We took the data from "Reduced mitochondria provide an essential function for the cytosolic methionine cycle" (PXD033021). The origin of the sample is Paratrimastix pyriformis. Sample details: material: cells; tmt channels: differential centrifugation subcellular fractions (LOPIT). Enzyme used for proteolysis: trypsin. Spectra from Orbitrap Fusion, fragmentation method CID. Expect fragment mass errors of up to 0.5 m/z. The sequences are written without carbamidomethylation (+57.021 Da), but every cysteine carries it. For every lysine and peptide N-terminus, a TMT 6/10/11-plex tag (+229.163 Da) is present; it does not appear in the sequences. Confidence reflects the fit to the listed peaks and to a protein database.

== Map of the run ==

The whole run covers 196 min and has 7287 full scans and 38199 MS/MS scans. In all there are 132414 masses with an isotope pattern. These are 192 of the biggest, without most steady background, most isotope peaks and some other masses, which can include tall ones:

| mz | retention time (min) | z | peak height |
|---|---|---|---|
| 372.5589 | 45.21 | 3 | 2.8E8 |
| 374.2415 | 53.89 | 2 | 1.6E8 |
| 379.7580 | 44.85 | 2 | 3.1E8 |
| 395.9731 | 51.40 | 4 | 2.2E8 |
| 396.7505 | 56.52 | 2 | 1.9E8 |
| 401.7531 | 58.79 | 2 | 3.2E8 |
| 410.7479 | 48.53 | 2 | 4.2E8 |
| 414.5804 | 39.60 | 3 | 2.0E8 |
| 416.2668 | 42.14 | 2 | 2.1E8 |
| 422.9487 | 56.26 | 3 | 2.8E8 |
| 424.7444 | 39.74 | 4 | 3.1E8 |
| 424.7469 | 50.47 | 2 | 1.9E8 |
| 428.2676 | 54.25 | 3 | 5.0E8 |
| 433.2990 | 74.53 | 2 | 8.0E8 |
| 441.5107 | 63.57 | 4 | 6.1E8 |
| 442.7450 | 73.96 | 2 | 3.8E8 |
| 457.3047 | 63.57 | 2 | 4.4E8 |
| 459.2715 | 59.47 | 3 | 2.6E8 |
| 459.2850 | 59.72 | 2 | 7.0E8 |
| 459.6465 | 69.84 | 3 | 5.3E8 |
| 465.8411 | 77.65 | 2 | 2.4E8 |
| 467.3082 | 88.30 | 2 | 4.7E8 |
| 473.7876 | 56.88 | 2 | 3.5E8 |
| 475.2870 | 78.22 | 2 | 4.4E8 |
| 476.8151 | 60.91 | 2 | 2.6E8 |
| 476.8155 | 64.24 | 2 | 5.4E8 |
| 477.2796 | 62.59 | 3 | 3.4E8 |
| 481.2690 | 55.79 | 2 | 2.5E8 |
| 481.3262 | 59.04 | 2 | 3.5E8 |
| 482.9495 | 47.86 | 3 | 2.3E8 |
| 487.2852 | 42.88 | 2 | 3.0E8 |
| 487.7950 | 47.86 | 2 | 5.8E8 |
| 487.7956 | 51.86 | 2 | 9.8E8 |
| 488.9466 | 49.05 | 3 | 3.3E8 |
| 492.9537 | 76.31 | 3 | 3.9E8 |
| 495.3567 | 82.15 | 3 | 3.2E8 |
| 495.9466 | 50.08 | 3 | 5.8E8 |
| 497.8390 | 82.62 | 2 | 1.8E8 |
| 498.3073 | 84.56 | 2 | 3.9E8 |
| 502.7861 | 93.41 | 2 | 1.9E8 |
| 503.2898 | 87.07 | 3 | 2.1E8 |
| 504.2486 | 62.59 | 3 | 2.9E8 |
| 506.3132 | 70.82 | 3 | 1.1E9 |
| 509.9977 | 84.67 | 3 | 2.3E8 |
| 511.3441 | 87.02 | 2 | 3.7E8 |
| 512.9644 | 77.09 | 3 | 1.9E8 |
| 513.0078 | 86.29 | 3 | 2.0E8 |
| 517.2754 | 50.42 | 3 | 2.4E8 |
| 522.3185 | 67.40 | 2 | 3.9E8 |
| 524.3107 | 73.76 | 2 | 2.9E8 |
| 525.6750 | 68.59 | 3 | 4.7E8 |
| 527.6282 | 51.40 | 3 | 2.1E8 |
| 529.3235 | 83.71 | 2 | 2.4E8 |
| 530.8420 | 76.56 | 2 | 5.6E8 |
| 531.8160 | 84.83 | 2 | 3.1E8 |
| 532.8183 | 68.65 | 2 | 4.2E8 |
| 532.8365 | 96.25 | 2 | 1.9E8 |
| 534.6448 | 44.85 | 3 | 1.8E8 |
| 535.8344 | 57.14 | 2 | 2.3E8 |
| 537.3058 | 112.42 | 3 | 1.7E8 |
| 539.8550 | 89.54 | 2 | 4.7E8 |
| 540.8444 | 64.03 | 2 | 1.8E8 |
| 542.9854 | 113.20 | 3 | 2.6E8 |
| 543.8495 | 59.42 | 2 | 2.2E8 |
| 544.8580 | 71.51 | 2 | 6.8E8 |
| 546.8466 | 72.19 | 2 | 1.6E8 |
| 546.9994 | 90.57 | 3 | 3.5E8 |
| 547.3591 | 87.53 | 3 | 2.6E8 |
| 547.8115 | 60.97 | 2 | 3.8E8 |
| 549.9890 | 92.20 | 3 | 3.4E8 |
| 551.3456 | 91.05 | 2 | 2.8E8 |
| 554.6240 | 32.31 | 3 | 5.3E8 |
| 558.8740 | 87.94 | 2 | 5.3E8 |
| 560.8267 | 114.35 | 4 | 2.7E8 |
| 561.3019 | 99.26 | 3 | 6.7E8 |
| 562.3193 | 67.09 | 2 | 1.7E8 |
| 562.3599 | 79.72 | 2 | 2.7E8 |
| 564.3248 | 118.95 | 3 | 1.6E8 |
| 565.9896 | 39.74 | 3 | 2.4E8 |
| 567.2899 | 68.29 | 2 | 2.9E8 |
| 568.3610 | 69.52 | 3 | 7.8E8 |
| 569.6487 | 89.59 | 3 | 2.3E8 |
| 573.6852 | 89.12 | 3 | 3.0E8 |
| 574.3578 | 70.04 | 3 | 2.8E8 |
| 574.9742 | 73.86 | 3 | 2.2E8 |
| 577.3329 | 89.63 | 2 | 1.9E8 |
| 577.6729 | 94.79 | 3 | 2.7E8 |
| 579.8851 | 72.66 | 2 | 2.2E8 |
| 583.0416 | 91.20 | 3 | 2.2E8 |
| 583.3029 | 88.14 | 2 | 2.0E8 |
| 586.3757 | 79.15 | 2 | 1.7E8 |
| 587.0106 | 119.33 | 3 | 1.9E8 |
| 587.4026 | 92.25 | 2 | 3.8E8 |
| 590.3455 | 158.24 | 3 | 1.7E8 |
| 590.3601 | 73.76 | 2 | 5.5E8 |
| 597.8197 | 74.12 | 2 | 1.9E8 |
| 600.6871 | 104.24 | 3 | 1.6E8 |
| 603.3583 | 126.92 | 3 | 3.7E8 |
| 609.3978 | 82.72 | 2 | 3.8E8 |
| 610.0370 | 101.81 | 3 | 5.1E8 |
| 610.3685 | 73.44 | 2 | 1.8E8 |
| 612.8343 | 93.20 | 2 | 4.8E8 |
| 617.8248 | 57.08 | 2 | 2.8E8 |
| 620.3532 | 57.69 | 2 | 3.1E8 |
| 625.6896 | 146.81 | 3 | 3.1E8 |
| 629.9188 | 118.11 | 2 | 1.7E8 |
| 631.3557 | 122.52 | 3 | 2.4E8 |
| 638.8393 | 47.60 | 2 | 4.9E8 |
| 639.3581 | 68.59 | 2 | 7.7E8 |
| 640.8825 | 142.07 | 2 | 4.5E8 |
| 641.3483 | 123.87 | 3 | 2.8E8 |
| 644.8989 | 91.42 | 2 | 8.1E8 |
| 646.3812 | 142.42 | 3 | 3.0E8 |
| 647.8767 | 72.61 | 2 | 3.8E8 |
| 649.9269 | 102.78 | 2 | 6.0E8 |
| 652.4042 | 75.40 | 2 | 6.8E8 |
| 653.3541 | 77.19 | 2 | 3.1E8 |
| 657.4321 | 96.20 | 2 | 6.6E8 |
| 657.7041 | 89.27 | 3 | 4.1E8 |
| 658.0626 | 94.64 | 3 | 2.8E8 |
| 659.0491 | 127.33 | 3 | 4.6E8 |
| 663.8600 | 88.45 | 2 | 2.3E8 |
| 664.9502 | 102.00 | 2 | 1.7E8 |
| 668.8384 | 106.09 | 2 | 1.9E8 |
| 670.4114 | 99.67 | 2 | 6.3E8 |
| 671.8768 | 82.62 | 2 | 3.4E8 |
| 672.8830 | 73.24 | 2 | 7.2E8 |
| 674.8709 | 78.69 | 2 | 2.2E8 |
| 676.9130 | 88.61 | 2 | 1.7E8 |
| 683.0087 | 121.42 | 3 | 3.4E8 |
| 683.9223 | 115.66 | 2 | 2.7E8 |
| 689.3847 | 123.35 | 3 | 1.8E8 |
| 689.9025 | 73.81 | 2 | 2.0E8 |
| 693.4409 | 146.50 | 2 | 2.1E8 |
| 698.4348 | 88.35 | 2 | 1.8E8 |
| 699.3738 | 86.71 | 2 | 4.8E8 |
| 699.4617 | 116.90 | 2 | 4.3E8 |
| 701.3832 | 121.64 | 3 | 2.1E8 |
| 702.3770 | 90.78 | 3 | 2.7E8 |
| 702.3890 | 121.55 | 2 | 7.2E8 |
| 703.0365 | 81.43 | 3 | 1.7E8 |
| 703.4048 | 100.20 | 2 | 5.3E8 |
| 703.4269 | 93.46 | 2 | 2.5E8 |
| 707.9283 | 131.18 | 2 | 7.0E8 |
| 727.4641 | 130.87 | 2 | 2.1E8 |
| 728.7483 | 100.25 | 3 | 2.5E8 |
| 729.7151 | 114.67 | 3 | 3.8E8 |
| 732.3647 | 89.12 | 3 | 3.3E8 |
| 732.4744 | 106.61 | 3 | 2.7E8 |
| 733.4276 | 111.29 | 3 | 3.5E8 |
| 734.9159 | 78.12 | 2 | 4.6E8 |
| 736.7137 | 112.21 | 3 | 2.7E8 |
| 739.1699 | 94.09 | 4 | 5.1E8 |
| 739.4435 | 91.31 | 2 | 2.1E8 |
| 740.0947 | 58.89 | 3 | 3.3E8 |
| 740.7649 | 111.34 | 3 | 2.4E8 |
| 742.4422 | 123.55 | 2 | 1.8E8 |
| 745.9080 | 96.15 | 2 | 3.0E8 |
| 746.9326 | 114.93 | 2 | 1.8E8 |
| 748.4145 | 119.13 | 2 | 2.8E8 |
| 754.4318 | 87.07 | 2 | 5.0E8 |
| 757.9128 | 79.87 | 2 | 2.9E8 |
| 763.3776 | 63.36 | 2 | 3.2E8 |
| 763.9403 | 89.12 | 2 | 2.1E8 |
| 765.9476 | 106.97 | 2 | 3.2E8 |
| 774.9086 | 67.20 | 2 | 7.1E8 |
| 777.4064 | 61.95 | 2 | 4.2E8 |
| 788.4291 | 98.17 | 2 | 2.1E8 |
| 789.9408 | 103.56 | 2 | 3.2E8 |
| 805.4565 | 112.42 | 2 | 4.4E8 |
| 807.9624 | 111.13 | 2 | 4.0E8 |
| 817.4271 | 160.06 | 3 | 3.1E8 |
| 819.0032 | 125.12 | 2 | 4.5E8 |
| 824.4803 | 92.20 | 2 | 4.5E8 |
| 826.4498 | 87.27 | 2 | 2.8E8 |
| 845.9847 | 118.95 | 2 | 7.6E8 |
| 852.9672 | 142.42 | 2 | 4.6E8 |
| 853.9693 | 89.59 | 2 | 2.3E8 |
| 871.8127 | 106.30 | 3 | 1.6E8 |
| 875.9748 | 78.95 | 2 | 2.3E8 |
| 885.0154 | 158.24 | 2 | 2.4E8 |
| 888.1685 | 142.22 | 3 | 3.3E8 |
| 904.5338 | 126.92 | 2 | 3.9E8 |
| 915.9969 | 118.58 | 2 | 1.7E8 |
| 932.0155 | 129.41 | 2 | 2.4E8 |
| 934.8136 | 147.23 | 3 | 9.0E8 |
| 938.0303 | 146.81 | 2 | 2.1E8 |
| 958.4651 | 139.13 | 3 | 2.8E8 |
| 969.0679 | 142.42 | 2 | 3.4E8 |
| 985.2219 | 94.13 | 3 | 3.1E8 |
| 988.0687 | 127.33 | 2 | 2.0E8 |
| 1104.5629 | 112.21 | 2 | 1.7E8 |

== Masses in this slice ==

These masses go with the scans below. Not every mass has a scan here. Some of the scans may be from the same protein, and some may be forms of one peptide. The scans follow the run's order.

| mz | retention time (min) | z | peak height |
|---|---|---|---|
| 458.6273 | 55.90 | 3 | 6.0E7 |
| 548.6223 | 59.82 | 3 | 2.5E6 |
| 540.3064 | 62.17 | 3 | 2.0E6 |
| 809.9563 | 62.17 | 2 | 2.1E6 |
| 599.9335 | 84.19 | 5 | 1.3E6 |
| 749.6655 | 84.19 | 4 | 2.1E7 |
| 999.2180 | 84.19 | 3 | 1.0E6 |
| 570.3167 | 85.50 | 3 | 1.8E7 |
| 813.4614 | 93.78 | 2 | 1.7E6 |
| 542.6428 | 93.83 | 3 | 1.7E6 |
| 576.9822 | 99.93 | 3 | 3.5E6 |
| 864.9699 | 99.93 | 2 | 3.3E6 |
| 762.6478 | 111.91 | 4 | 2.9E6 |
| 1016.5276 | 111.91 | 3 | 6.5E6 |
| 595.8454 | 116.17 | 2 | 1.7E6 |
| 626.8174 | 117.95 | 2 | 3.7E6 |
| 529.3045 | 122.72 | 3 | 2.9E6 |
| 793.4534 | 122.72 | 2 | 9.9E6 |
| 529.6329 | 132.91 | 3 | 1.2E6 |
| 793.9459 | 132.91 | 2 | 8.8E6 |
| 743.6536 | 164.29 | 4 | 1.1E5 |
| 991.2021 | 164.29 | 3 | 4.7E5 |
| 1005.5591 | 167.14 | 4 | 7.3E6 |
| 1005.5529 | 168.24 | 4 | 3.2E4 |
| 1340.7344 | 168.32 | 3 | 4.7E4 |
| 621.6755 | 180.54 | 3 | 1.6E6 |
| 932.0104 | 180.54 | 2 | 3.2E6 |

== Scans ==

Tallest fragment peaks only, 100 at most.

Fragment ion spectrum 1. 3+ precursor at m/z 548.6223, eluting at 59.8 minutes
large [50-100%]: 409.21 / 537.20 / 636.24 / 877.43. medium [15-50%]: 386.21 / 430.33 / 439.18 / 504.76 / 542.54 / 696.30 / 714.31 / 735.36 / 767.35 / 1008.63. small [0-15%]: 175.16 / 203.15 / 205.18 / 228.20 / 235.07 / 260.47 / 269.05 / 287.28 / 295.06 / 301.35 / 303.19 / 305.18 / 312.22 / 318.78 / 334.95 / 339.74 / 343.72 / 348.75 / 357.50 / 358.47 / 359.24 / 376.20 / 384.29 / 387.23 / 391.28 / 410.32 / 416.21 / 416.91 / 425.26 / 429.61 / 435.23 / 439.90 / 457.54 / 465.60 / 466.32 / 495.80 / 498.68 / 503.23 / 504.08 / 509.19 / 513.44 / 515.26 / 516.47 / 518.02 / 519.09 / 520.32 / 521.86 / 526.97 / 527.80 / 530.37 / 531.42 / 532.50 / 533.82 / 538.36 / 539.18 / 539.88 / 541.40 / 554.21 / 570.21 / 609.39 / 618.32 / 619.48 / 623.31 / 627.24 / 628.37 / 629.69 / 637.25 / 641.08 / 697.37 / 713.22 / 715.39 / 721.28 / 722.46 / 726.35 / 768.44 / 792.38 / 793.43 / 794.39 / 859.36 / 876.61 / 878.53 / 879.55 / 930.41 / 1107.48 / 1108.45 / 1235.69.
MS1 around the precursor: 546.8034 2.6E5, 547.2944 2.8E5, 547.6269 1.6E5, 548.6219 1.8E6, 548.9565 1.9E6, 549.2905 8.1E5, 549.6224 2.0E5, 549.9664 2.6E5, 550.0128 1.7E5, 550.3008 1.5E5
Assignment: GVPSGSYMVQPHR
How sure: almost certain
Also possible: none
Source protein: Nodal modulator 3 (PAPYR_3891, A0ABQ8UQM5)
Assigned peaks: y1 = 175.16, y2 = 312.22, y3 = 409.21, y4 = 537.20, y5 = 636.24, y5^2 = 318.78, y6 = 767.35, y6^2 = 384.29, y7 = 930.41, y7^2 = 465.60, y8^2 = 509.19, b2 = 386.21, b4 = 570.21, b5 = 627.24, b6 = 714.31, b7 = 877.43, b7^2 = 439.18, b8 = 1008.63, b8^2 = 504.76, b9 = 1107.48, b9^2 = 554.21, b10 = 1235.69, b12^2 = 735.36, b6-H2O = 696.30, b6-H2O^2 = 348.75, b7-H2O = 859.36, b7-H2O^2 = 430.33, p-H2O^3 = 542.54, b2 isotope = 387.23, y3 isotope = 410.32, y4 isotope = 538.36, b5 isotope = 628.37, y5 isotope = 637.25, b6-H2O isotope = 697.37, b6 isotope = 715.39, y6 isotope = 768.44, b7 isotope = 878.53, b9 isotope = 1108.45

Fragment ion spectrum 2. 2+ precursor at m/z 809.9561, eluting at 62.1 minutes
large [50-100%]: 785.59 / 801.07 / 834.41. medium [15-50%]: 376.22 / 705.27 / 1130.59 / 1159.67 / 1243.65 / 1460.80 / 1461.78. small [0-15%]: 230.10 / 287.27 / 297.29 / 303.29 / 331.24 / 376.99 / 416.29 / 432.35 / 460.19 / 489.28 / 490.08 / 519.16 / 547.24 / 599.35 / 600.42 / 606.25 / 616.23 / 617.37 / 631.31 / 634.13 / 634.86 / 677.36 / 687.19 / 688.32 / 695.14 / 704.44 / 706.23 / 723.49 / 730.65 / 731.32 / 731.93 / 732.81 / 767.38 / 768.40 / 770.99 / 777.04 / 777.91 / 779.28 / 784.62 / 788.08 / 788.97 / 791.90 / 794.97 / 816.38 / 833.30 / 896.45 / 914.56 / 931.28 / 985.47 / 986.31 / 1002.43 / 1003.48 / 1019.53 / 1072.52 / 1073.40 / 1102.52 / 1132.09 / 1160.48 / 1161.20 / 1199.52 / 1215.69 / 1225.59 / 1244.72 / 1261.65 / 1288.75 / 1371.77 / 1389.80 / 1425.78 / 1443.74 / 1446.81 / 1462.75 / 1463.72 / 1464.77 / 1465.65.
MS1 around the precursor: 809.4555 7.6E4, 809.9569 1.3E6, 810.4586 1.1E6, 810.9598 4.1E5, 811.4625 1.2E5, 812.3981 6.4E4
Assignment: TESSAEPAQLK
How sure: almost certain
Also possible: none
Source protein: Nodal modulator 3 (PAPYR_3891, A0ABQ8UQM5)
Assigned peaks: y1 = 376.22, y2 = 489.28, y3 = 617.37, y4 = 688.32, y5 = 785.59, y6 = 914.56, y7 = 985.47, y8 = 1072.52, y9 = 1159.67, y10 = 1288.75, b1 = 331.24, b2 = 460.19, b3 = 547.24, b4 = 634.13, b5 = 705.27, b6 = 834.41, b7 = 931.28, b8 = 1002.43, b9 = 1130.59, b10 = 1243.65, y3-NH3 = 600.42, y5-H2O = 767.38, y6-H2O = 896.45, b4-H2O = 616.23, b5-H2O = 687.19, b6-H2O = 816.38, a2 = 432.35, a4 = 606.25, a5 = 677.36, p-H2O^2 = 801.07, y2 isotope = 490.08, b5 isotope = 706.23, y7 isotope = 986.31, b8 isotope = 1003.48, y8 isotope = 1073.40, y9 isotope = 1160.48, b10 isotope = 1244.72

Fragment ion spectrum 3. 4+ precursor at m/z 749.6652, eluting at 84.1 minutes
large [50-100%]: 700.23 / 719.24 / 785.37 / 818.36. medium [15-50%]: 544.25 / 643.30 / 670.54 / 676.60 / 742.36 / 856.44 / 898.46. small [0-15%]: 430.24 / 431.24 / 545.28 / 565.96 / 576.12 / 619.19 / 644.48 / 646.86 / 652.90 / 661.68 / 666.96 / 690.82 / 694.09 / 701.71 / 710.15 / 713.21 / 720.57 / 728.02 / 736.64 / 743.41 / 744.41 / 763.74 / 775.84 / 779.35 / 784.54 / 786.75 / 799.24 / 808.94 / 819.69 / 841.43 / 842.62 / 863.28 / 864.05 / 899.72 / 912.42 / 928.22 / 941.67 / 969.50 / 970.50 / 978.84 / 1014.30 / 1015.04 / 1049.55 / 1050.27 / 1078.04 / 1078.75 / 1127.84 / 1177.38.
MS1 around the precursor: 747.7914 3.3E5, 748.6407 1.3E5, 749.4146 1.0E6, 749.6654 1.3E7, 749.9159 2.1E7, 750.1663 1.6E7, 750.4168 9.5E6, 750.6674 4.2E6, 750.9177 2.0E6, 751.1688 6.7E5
Assignment: GTHTFKPQVAAEETAAGVVVNPASR
How sure: almost certain
Also possible: none
Source protein: Nodal modulator 3 (PAPYR_3891, A0ABQ8UQM5)
Assigned peaks: y4 = 430.24, y5 = 544.25, y6 = 643.30, y7 = 742.36, y8 = 841.43, y9 = 898.46, y10 = 969.50, b6^2 = 565.96, b13^2 = 928.22, b14^3 = 652.90, b15^2 = 1014.30, b15^3 = 676.60, b17^2 = 1078.04, b17^3 = 719.24, b18^2 = 1127.84, b19^3 = 785.37, b20^3 = 818.36, b21^3 = 856.44, y14^2 or b16^3 = 700.23, y4 isotope = 431.24, y5 isotope = 545.28, y6 isotope = 644.48, y7 isotope = 743.41, y8 isotope = 842.62, y10 isotope = 970.50

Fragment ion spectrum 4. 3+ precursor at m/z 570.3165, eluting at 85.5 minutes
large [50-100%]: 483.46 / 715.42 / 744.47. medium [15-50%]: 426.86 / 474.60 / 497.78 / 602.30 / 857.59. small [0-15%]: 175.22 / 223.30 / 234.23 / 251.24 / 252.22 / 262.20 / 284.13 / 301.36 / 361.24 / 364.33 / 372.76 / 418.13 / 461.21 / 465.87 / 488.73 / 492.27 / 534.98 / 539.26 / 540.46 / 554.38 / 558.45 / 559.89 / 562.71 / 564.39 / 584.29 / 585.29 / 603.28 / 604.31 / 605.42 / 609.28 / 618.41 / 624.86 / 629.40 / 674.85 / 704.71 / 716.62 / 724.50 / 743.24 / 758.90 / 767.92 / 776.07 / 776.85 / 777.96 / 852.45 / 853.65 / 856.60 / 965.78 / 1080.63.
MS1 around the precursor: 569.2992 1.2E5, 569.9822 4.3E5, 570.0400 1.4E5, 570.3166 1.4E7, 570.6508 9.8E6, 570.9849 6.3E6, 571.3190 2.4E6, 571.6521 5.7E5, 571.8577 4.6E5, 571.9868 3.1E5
Assignment: ACPADLHLQLVSR
How sure: almost certain
Also possible: none
Source protein: Nodal modulator 3 (PAPYR_3891, A0ABQ8UQM5)
Assigned peaks: y2 = 262.20, y3 = 361.24, y5 = 602.30, y6 = 715.42, y7 = 852.45, y7^2 = 426.86, y8^2 = 483.46, y9 = 1080.63, b2 = 461.21, b3 = 558.45, b4 = 629.40, b5 = 744.47, b6 = 857.59, b7^2 = 497.78, b8^2 = 554.38, b9^2 = 618.41, b10^2 = 674.85, b11^2 = 724.50, y5-H2O = 584.29, y5-NH3 = 585.29, b7-H2O^2 = 488.73, p-H2O^3 = 564.39, y5 isotope = 603.28, y7 isotope = 853.65

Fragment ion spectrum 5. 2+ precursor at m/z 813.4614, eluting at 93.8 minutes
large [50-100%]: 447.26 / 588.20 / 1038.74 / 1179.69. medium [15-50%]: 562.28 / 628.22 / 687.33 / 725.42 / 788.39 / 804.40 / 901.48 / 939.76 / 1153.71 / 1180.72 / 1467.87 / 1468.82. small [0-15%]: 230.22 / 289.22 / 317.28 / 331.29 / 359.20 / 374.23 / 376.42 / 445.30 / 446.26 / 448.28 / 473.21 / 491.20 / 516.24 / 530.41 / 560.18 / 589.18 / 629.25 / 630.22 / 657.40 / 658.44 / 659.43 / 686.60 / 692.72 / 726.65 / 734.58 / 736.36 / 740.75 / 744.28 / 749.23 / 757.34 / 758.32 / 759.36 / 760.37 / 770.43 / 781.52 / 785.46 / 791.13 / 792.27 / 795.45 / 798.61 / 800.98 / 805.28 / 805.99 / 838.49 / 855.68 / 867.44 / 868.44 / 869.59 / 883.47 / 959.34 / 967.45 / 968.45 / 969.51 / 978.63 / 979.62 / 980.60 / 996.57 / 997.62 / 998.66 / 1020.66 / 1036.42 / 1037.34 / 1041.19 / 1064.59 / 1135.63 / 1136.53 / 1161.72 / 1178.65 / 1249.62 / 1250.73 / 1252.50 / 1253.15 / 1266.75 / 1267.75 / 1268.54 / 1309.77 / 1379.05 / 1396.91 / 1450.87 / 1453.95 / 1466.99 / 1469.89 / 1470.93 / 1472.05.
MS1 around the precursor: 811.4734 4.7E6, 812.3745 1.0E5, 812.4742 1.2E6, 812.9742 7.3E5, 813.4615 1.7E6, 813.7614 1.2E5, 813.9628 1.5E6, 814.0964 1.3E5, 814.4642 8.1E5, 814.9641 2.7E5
Assignment: SGVDVTLYDAK
How sure: almost certain
Also possible: none
Source protein: Nodal modulator 3 (PAPYR_3891, A0ABQ8UQM5)
Assigned peaks: y1 = 376.42, y2 = 447.26, y3 = 562.28, y4 = 725.42, y5 = 838.49, y6 = 939.76, y7 = 1038.74, y8 = 1153.71, y10 = 1309.77, b1 = 317.28, b2 = 374.23, b3 = 473.21, b4 = 588.20, b5 = 687.33, b6 = 788.39, b7 = 901.48, b8 = 1064.59, b9 = 1179.69, b10 = 1250.73, y1-NH3 = 359.20, y7-H2O = 1020.66, y8-H2O = 1135.63, b6-H2O = 770.43, b7-H2O = 883.47, b9-H2O = 1161.72, a1 = 289.22, a3 = 445.30, p-H2O^2 = 804.40, y2 isotope = 448.28, b4 isotope = 589.18, b9 isotope = 1180.72

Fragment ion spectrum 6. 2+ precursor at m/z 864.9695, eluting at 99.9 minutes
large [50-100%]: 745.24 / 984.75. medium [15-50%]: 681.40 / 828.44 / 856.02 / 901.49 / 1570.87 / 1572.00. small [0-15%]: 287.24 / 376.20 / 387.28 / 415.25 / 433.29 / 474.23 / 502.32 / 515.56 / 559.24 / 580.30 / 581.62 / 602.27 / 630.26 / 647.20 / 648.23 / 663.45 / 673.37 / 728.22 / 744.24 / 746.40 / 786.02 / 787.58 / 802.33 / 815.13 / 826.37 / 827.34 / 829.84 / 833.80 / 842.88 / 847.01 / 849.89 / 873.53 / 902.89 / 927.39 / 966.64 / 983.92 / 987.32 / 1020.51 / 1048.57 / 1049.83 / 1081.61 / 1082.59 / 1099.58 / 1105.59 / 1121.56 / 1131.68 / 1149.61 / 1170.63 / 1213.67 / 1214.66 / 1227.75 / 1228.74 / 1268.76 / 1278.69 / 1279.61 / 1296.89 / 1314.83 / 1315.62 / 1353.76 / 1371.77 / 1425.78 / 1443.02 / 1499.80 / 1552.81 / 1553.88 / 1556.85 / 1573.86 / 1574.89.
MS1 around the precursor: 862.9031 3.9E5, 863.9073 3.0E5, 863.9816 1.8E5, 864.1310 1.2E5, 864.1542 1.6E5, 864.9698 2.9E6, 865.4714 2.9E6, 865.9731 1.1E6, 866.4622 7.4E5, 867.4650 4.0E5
Assignment: GQSGADGVFTFGK
How sure: almost certain
Also possible: none
Source protein: Nodal modulator 3 (PAPYR_3891, A0ABQ8UQM5)
Assigned peaks: y1 = 376.20, y2 = 433.29, y3 = 580.30, y4 = 681.40, y5 = 828.44, y6 = 927.39, y7 = 984.75, y8 = 1099.58, y9 = 1170.63, y10 = 1227.75, y11 = 1314.83, b1 = 287.24, b3 = 502.32, b4 = 559.24, b5 = 630.26, b6 = 745.24, b7 = 802.33, b8 = 901.49, b9 = 1048.57, b10 = 1149.61, b12 = 1353.76, b10-H2O = 1131.68, b11-H2O = 1278.69, a2 = 387.28, a3 = 474.23, a5 = 602.27, a8 = 873.53, b11 or y11-H2O = 1296.89, p-H2O^2 = 856.02, b6 isotope = 746.40, y10 isotope = 1228.74

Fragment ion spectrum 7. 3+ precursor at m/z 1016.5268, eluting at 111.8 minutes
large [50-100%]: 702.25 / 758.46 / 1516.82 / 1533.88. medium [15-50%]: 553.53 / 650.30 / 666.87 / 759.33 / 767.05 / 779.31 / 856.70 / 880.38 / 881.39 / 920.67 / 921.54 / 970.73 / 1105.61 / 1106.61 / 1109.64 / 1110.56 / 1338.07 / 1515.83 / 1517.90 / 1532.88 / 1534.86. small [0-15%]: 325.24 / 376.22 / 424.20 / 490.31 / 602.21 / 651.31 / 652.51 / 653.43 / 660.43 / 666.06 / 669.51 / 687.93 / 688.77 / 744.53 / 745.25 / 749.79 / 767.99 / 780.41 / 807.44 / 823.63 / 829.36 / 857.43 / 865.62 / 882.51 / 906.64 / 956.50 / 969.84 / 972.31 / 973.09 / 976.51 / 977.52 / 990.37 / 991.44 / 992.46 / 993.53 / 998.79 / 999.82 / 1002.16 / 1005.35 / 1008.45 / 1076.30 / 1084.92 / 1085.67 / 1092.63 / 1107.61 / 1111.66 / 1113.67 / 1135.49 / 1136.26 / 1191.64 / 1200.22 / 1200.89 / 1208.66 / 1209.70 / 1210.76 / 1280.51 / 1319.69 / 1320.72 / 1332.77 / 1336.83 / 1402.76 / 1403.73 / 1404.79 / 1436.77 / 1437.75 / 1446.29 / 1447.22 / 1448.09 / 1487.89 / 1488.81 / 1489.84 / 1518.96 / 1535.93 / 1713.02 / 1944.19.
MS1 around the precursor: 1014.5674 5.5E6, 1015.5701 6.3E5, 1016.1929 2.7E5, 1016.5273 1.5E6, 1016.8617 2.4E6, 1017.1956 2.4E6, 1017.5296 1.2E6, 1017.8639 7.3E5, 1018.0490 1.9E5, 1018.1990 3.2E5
Assignment: REGWAFEPEAIPVQVTQTECNK
How sure: almost certain
Also possible: none
Source protein: Nodal modulator 3 (PAPYR_3891, A0ABQ8UQM5)
Assigned peaks: y1 = 376.22, y2 = 490.31, y3 = 650.30, y4 = 779.31, y5 = 880.38, y6 = 1008.45, y7 = 1109.64, y8 = 1208.66, y11 = 1532.88, y11^2 = 767.05, y12^2 = 823.63, y15^2 = 972.31, b5 = 829.36, b6 = 976.51, b7 = 1105.61, b7^2 = 553.53, b10 = 1402.76, b10^2 = 702.25, b11 = 1515.83, b13^2 = 856.70, b14^2 = 920.67, b17^2 = 1084.92, b18^2 = 1135.49, y6-NH3 = 991.44, y7-NH3 = 1092.63, y8-NH3 = 1191.64, y9-NH3 = 1319.69, b4 or b11^2 = 758.46, y9 or b21^2 = 1336.83, y3 isotope = 651.31, y4 isotope = 780.41, y5 isotope = 881.39, y6-NH3 isotope = 992.46, y7 isotope = 1110.56, y8 isotope = 1209.70, y9-NH3 isotope = 1320.72

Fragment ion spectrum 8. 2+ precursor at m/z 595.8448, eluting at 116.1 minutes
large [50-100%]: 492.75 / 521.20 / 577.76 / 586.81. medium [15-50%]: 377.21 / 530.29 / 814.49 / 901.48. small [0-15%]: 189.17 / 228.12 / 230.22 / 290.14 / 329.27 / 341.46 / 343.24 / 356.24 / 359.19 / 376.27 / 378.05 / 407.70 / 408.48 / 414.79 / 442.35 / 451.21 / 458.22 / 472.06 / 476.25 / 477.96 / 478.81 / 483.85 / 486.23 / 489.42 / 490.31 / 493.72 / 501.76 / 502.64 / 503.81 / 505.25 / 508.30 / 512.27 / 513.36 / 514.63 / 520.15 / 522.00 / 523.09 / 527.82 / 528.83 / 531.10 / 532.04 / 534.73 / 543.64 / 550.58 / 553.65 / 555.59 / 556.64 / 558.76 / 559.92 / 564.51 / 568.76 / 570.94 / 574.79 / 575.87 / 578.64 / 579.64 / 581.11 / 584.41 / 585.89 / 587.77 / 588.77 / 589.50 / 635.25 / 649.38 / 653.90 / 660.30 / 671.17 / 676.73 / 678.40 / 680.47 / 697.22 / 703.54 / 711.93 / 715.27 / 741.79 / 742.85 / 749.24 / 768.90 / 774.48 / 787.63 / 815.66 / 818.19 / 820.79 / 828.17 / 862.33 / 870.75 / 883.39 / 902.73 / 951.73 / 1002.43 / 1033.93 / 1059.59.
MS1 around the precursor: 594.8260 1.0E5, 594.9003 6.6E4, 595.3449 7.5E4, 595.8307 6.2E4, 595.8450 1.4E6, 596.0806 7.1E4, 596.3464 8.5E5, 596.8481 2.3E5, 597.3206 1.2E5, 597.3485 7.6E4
Assignment: VLASDVSTGL
How sure: almost certain
Also possible: none
Source protein: Nodal modulator 3 (PAPYR_3891, A0ABQ8UQM5)
Assigned peaks: y2 = 189.17, y3 = 290.14, y4 = 377.21, y5 = 476.25, y7 = 678.40, b1 = 329.27, b2 = 442.35, b3 = 513.36, b5 = 715.27, b6 = 814.49, b7 = 901.48, b8 = 1002.43, b9 = 1059.59, y4-H2O = 359.19, p-H2O^2 = 586.81, y4 isotope = 378.05, b6 isotope = 815.66

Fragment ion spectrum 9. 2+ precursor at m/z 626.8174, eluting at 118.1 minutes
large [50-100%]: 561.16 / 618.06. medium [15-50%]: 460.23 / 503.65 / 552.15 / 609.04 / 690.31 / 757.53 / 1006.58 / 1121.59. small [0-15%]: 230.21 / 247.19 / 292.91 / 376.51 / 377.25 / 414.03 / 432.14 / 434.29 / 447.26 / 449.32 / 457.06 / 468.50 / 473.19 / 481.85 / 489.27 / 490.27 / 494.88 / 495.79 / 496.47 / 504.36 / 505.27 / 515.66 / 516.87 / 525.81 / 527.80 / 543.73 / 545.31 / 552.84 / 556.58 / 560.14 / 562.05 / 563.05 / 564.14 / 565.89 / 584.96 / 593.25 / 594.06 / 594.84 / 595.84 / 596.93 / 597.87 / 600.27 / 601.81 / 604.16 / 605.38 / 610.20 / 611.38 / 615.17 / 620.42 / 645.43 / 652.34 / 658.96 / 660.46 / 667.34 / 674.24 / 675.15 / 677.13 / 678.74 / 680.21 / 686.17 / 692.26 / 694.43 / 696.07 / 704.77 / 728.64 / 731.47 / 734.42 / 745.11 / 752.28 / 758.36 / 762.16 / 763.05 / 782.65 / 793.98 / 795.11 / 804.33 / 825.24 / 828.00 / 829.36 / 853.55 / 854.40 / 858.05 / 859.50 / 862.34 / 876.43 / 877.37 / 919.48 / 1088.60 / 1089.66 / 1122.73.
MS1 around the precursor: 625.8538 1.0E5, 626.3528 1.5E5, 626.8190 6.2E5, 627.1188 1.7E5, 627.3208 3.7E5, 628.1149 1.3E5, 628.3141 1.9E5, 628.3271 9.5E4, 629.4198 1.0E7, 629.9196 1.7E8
Assignment: FLAENDSDL
How sure: almost certain
Also possible: none
Source protein: Nodal modulator 3 (PAPYR_3891, A0ABQ8UQM5)
Assigned peaks: y2 = 247.19, y6 = 692.26, y8 = 876.43, b1 = 377.25, b2 = 490.27, b3 = 561.16, b4 = 690.31, b5 = 804.33, b6 = 919.48, b7 = 1006.58, b8 = 1121.59, y5-H2O = 545.31, y6-H2O = 674.24, y8-NH3 = 859.50, p-H2O^2 = 618.06, b3 isotope = 562.05, y8 isotope = 877.37, b8 isotope = 1122.73

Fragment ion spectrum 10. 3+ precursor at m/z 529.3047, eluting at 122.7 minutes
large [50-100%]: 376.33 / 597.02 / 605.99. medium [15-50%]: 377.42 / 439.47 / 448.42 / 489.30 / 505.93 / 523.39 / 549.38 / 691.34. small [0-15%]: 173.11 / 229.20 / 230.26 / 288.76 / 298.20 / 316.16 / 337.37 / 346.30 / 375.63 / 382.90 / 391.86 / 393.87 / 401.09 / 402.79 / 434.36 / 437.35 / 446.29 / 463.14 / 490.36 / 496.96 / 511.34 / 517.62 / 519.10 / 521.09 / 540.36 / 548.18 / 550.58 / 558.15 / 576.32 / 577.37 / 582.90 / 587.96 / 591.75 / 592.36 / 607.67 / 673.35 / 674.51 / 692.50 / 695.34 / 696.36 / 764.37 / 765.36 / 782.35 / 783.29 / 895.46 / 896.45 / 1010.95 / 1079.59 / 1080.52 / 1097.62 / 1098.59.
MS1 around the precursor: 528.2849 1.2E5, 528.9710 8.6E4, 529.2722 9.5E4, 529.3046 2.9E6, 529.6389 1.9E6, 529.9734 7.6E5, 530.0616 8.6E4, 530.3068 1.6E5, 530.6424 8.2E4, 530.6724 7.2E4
Assignment: NGFFSIDSLK
How sure: almost certain
Also possible: none
Source protein: Nodal modulator 3 (PAPYR_3891, A0ABQ8UQM5)
Assigned peaks: y1 = 376.33, y2 = 489.30, y3 = 576.32, y3^2 = 288.76, y4 = 691.34, y4^2 = 346.30, b3 = 548.18, b4 = 695.34, b5 = 782.35, b5^2 = 391.86, b6 = 895.46, b6^2 = 448.42, b7^2 = 505.93, b8 = 1097.62, b8^2 = 549.38, b9^2 = 605.99, y4-H2O = 673.35, y5-H2O^2 = 393.87, b5-H2O = 764.37, b5-H2O^2 = 382.90, b6-H2O^2 = 439.47, b8-H2O^2 = 540.36, b9-H2O^2 = 597.02, a1 = 316.16, p-H2O^3 = 523.39, y1 isotope = 377.42, y2 isotope = 490.36, y3 isotope = 577.37, y4-H2O isotope = 674.51, y4 isotope = 692.50, b4 isotope = 696.36, b5 isotope = 783.29, b6 isotope = 896.45, b8 isotope = 1098.59

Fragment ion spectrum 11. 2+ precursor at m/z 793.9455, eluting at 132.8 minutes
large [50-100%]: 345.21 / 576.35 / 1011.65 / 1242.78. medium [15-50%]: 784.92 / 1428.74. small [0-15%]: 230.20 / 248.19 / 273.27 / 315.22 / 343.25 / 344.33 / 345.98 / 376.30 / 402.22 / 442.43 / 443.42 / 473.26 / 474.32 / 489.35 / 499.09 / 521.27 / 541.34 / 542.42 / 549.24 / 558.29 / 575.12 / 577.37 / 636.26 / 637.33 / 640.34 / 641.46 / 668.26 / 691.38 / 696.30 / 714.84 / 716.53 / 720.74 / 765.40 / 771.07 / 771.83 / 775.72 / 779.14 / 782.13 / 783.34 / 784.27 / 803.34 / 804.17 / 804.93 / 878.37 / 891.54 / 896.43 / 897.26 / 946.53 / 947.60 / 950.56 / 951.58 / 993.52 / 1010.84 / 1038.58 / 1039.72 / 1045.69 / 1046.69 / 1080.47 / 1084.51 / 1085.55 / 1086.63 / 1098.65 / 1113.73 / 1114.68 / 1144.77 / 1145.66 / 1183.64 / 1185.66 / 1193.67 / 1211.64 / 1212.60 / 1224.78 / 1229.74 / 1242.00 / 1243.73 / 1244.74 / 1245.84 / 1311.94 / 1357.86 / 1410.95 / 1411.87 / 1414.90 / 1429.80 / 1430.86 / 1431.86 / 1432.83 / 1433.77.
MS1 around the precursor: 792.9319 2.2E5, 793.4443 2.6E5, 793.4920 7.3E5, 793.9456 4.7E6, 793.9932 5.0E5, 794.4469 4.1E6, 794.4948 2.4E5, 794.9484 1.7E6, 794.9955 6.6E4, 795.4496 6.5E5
Against scan 10, the neutral mass is about 0.98 Da heavier. Shared peaks include that scan's y1, y2, y3 and y4.
Assignment: N(deam)GFFSIDSLK
How sure: almost certain
Also possible: none
Source protein: Nodal modulator 3 (PAPYR_3891, A0ABQ8UQM5)
Assigned peaks: y1 = 376.30, y2 = 489.35, y3 = 576.35, y4 = 691.38, y6 = 891.54, y7 = 1038.58, y8 = 1185.66, y9 = 1242.78, b1 = 345.21, b3 = 549.24, b4 = 696.30, b5 = 783.34, b6 = 896.43, b7 = 1011.65, b8 = 1098.65, b9 = 1211.64, y9-H2O = 1224.78, b9-H2O = 1193.67, a3 = 521.27, p-H2O^2 = 784.92, y3 isotope = 577.37, b5 isotope = 784.27, b6 isotope = 897.26, y7 isotope = 1039.72, b9 isotope = 1212.60, y9 isotope = 1243.73

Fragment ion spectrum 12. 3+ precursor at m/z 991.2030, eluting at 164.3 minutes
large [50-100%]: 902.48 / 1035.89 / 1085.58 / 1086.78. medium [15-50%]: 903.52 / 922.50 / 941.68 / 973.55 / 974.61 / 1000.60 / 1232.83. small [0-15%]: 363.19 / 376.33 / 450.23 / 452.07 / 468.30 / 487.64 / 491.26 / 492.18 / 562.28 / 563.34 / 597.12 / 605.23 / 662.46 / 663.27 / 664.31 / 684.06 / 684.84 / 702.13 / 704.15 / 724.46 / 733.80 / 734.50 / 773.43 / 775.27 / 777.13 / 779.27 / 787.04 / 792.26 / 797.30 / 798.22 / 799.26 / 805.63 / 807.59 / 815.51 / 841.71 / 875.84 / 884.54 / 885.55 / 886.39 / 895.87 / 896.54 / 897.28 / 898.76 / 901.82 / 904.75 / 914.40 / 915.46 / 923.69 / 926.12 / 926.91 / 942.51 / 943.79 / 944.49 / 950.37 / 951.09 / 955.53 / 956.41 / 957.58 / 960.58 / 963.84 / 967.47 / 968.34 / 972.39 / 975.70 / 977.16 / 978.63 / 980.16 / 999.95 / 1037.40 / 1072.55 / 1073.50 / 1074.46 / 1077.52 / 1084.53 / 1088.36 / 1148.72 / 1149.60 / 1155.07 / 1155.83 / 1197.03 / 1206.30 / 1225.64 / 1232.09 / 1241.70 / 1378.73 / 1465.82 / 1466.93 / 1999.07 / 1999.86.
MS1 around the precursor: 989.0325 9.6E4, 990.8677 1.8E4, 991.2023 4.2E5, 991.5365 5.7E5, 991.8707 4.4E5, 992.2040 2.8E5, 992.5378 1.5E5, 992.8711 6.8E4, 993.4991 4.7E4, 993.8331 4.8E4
Assignment: DM(ox)GLLFYPPSVSFSLVAPAATADK
How sure: almost certain
Also possible: none
Source protein: Nodal modulator 3 (PAPYR_3891, A0ABQ8UQM5)
Assigned peaks: y1 = 376.33, y2 = 491.26, y3 = 562.28, y4 = 663.27, y5 = 734.50, y7 = 902.48, y7^2 = 452.07, y8 = 973.55, y9 = 1072.55, y20^2 = 1155.83, b4 = 662.46, b5 = 775.27, b6 = 922.50, b7 = 1085.58, b11 = 1465.82, b12^2 = 777.13, b16 = 1999.07, b16^2 = 999.95, b17^2 = 1035.89, b20^2 = 1155.07, y7-H2O = 884.54, y8-H2O = 955.53, b15-H2O^2 = 941.68, y3 isotope = 563.34, y4 isotope = 664.31, y7-H2O isotope = 885.55, y7 isotope = 903.52, b6 isotope = 923.69, y8-H2O isotope = 956.41, y8 isotope = 974.61, y9 isotope = 1073.50, b11 isotope = 1466.93

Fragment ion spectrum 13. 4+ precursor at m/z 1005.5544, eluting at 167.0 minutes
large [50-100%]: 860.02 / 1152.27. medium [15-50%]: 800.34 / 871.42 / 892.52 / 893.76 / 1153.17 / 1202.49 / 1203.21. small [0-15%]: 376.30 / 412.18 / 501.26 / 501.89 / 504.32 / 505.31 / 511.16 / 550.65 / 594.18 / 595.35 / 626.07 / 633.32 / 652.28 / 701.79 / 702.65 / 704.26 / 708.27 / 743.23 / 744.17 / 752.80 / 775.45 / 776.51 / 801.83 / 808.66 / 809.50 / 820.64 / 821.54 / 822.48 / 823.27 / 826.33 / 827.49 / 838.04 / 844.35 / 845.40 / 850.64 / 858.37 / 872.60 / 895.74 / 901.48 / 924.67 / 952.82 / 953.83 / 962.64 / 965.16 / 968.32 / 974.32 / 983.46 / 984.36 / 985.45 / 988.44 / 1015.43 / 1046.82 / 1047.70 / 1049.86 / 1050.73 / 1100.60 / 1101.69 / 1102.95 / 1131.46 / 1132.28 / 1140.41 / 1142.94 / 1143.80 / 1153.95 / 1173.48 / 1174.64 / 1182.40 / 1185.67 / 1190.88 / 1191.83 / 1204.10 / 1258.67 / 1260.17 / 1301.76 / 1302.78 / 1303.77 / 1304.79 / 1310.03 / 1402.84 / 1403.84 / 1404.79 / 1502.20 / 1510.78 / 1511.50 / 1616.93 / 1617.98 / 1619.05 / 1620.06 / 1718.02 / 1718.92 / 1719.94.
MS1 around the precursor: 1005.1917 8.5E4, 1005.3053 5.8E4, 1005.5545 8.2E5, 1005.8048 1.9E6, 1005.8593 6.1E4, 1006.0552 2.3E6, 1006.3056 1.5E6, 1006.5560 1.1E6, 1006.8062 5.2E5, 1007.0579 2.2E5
Assignment: YTLTLAPGQEVTLTPITSYTPIESIVPEAAEQK
How sure: almost certain
Also possible: none
Source protein: Nodal modulator 3 (PAPYR_3891, A0ABQ8UQM5)
Assigned peaks: y1 = 376.30, y2 = 504.32, y3 = 633.32, y5 = 775.45, y7^2 = 501.26, y8 = 1100.60, y14^2 = 871.42, y20^2 = 1202.49, y21^2 = 1258.67, b5 = 821.54, b6 = 892.52, b9 = 1174.64, b11 = 1402.84, b13 = 1616.93, b14 = 1718.02, b24^2 = 1403.84, y2 isotope = 505.31, y5 isotope = 776.51, b5 isotope = 822.48

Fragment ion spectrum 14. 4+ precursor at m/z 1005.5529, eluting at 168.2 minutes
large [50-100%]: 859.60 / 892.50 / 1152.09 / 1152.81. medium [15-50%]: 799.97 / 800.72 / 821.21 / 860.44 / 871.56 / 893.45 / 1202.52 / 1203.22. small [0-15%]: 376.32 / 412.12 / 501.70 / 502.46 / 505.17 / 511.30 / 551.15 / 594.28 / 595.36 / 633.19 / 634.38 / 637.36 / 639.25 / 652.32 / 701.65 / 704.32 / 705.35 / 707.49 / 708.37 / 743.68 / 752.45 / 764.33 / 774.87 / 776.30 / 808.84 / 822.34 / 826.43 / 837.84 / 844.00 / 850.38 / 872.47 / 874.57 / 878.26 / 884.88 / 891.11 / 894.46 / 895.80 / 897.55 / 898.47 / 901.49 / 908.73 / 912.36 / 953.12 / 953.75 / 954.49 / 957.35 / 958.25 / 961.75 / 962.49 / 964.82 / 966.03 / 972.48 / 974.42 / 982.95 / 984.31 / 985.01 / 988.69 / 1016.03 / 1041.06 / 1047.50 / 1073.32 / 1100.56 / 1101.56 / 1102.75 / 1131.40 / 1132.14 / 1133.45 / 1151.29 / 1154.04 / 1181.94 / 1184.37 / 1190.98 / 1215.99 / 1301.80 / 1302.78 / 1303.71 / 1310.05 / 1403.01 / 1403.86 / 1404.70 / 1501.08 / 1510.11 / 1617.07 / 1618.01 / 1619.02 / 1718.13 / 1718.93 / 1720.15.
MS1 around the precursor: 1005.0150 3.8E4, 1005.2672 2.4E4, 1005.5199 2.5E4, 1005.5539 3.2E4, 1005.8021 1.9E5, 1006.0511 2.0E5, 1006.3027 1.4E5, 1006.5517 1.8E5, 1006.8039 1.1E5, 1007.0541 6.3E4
The same precursor as scan 13. Recurring here: that scan's b6, b11, b13, b14, y1, y7^2, y8 and y20^2.
Assignment: YTLTLAPGQEVTLTPITSYTPIESIVPEAAEQK
How sure: highly likely
Also possible: none
Source protein: Nodal modulator 3 (PAPYR_3891, A0ABQ8UQM5)
Assigned peaks: y1 = 376.32, y4 = 704.32, y7^2 = 501.70, y8 = 1100.56, y19^2 = 1152.09, y20^2 = 1202.52, b4 = 708.37, b6 = 892.50, b11 = 1403.01, b13 = 1617.07, b14 = 1718.13, b14^2 = 859.60, b26^2 = 1510.11, b6-H2O = 874.57, b19-H2O^2 = 1131.40, b6 isotope = 893.45, b13 isotope = 1618.01

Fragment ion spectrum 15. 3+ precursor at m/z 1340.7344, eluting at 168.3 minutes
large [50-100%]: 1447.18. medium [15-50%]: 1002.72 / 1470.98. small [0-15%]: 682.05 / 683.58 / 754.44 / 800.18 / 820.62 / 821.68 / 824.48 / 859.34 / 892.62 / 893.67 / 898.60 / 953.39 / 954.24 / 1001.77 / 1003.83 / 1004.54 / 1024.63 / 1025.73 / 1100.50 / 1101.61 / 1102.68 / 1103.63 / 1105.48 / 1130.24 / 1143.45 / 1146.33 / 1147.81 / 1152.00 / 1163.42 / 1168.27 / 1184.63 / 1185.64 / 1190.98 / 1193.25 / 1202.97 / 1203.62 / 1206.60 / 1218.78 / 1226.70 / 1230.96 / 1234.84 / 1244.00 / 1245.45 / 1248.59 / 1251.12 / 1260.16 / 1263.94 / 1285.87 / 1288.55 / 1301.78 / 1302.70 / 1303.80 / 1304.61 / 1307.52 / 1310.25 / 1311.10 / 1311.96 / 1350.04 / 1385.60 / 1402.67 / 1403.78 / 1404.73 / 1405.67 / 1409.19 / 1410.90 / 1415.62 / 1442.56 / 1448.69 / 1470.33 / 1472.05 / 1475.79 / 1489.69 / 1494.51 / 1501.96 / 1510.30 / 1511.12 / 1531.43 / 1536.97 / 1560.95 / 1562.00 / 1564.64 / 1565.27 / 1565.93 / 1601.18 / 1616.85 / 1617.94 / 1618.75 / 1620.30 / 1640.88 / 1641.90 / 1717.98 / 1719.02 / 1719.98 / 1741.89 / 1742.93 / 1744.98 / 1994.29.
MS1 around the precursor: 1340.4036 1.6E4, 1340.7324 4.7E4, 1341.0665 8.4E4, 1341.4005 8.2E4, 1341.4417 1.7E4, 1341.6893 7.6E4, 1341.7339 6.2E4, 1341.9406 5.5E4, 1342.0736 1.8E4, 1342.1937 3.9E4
Relative to scan 13, the neutral mass is about 0.99 Da heavier. The peaks in common include that scan's b6, b11, b13, b14 and y20^2.
Assignment: YTLTLAPGQEVTLTPITSYTPIESIVPEAAEQ(deam)K
How sure: more likely than not
Also possible: none
Source protein: Nodal modulator 3 (PAPYR_3891, A0ABQ8UQM5), if the peptide is right
Assigned peaks: y7 = 1002.72, y8 = 1101.61, y10 = 1301.78, y13 = 1640.88, y14 = 1741.89, y15^2 = 953.39, y20^2 = 1202.97, b6 = 892.62, b10 = 1303.80, b11 = 1402.67, b13 = 1616.85, b14 = 1717.98, b6 isotope = 893.67, y7 isotope = 1003.83, y10 isotope = 1302.70, b10 isotope = 1304.61, y13 isotope = 1641.90, b14 isotope = 1719.02

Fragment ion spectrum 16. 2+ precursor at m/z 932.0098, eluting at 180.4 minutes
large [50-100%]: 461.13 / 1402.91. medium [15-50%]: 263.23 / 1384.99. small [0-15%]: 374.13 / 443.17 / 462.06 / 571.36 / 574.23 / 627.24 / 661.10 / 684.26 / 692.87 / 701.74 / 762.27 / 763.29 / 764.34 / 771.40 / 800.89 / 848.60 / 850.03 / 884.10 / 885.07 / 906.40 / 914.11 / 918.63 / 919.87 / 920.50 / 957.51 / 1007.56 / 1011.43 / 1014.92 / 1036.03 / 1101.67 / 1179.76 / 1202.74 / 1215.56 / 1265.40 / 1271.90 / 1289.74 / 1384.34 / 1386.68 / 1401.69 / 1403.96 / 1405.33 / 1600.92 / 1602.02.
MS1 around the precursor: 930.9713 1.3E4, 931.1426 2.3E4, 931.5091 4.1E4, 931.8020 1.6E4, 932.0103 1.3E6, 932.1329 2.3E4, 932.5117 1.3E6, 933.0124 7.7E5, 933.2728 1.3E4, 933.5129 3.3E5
Assignment: IVELSWGSTSIPTPF
How sure: almost certain
Also possible: none
Source protein: Nodal modulator 3 (PAPYR_3891, A0ABQ8UQM5)
Assigned peaks: y2 = 263.23, y4 = 461.13, y5 = 574.23, y9 = 906.40, b8 = 1101.67, b9 = 1202.74, b10 = 1289.74, b11 = 1402.91, b13 = 1600.92, y4-H2O = 443.17, b11-H2O = 1384.99, y4 isotope = 462.06, b11 isotope = 1403.96, b13 isotope = 1602.02

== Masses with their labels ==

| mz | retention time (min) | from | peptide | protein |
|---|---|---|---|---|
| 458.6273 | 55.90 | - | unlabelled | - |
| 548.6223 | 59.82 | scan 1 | GVPSGSYMVQPHR | Nodal modulator 3 (A0ABQ8UQM5) |
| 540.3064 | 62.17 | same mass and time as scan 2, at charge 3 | TESSAEPAQLK | Nodal modulator 3 (A0ABQ8UQM5) |
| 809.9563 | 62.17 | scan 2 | TESSAEPAQLK | Nodal modulator 3 (A0ABQ8UQM5) |
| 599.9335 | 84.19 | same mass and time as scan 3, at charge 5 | GTHTFKPQVAAEETAAGVVVNPASR | Nodal modulator 3 (A0ABQ8UQM5) |
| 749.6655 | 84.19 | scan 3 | GTHTFKPQVAAEETAAGVVVNPASR | Nodal modulator 3 (A0ABQ8UQM5) |
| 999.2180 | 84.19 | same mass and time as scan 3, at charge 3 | GTHTFKPQVAAEETAAGVVVNPASR | Nodal modulator 3 (A0ABQ8UQM5) |
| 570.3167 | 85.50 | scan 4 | ACPADLHLQLVSR | Nodal modulator 3 (A0ABQ8UQM5) |
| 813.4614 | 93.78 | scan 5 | SGVDVTLYDAK | Nodal modulator 3 (A0ABQ8UQM5) |
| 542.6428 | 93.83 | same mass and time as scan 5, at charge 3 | SGVDVTLYDAK | Nodal modulator 3 (A0ABQ8UQM5) |
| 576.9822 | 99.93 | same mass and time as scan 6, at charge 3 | GQSGADGVFTFGK | Nodal modulator 3 (A0ABQ8UQM5) |
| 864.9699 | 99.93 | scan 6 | GQSGADGVFTFGK | Nodal modulator 3 (A0ABQ8UQM5) |
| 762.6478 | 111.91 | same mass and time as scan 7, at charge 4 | REGWAFEPEAIPVQVTQTECNK | Nodal modulator 3 (A0ABQ8UQM5) |
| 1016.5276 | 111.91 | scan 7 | REGWAFEPEAIPVQVTQTECNK | Nodal modulator 3 (A0ABQ8UQM5) |
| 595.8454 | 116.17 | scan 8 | VLASDVSTGL | Nodal modulator 3 (A0ABQ8UQM5) |
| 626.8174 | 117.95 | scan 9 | FLAENDSDL | Nodal modulator 3 (A0ABQ8UQM5) |
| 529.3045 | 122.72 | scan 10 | NGFFSIDSLK | Nodal modulator 3 (A0ABQ8UQM5) |
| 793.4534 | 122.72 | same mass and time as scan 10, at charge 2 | NGFFSIDSLK | Nodal modulator 3 (A0ABQ8UQM5) |
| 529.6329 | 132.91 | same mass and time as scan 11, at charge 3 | N(deam)GFFSIDSLK | Nodal modulator 3 (A0ABQ8UQM5) |
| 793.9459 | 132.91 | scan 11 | N(deam)GFFSIDSLK | Nodal modulator 3 (A0ABQ8UQM5) |
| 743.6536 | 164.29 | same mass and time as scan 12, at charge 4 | DM(ox)GLLFYPPSVSFSLVAPAATADK | Nodal modulator 3 (A0ABQ8UQM5) |
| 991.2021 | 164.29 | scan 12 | DM(ox)GLLFYPPSVSFSLVAPAATADK | Nodal modulator 3 (A0ABQ8UQM5) |
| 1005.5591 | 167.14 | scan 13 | YTLTLAPGQEVTLTPITSYTPIESIVPEAAEQK | Nodal modulator 3 (A0ABQ8UQM5) |
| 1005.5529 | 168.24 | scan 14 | YTLTLAPGQEVTLTPITSYTPIESIVPEAAEQK | Nodal modulator 3 (A0ABQ8UQM5) |
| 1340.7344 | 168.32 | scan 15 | YTLTLAPGQEVTLTPITSYTPIESIVPEAAEQ(deam)K (uncertain) | Nodal modulator 3 (A0ABQ8UQM5), if the peptide is right |
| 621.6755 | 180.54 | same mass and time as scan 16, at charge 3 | IVELSWGSTSIPTPF | Nodal modulator 3 (A0ABQ8UQM5) |
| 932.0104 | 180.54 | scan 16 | IVELSWGSTSIPTPF | Nodal modulator 3 (A0ABQ8UQM5) |

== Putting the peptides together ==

- Scans 1, 2, 3, 4, 5, 6, 7, 8, 9, 10, 11, 12, 13, 14 and 16: 13 peptides of Nodal modulator 3 (PAPYR_3891, A0ABQ8UQM5). These scans cover residues 44-52, 95-116, 133-153, 160-172, 196-210, 274-286, 351-360, 440-464, 494-506, 625-635 and 682-738 of its 1213 residues. Scan 15 may belong here too.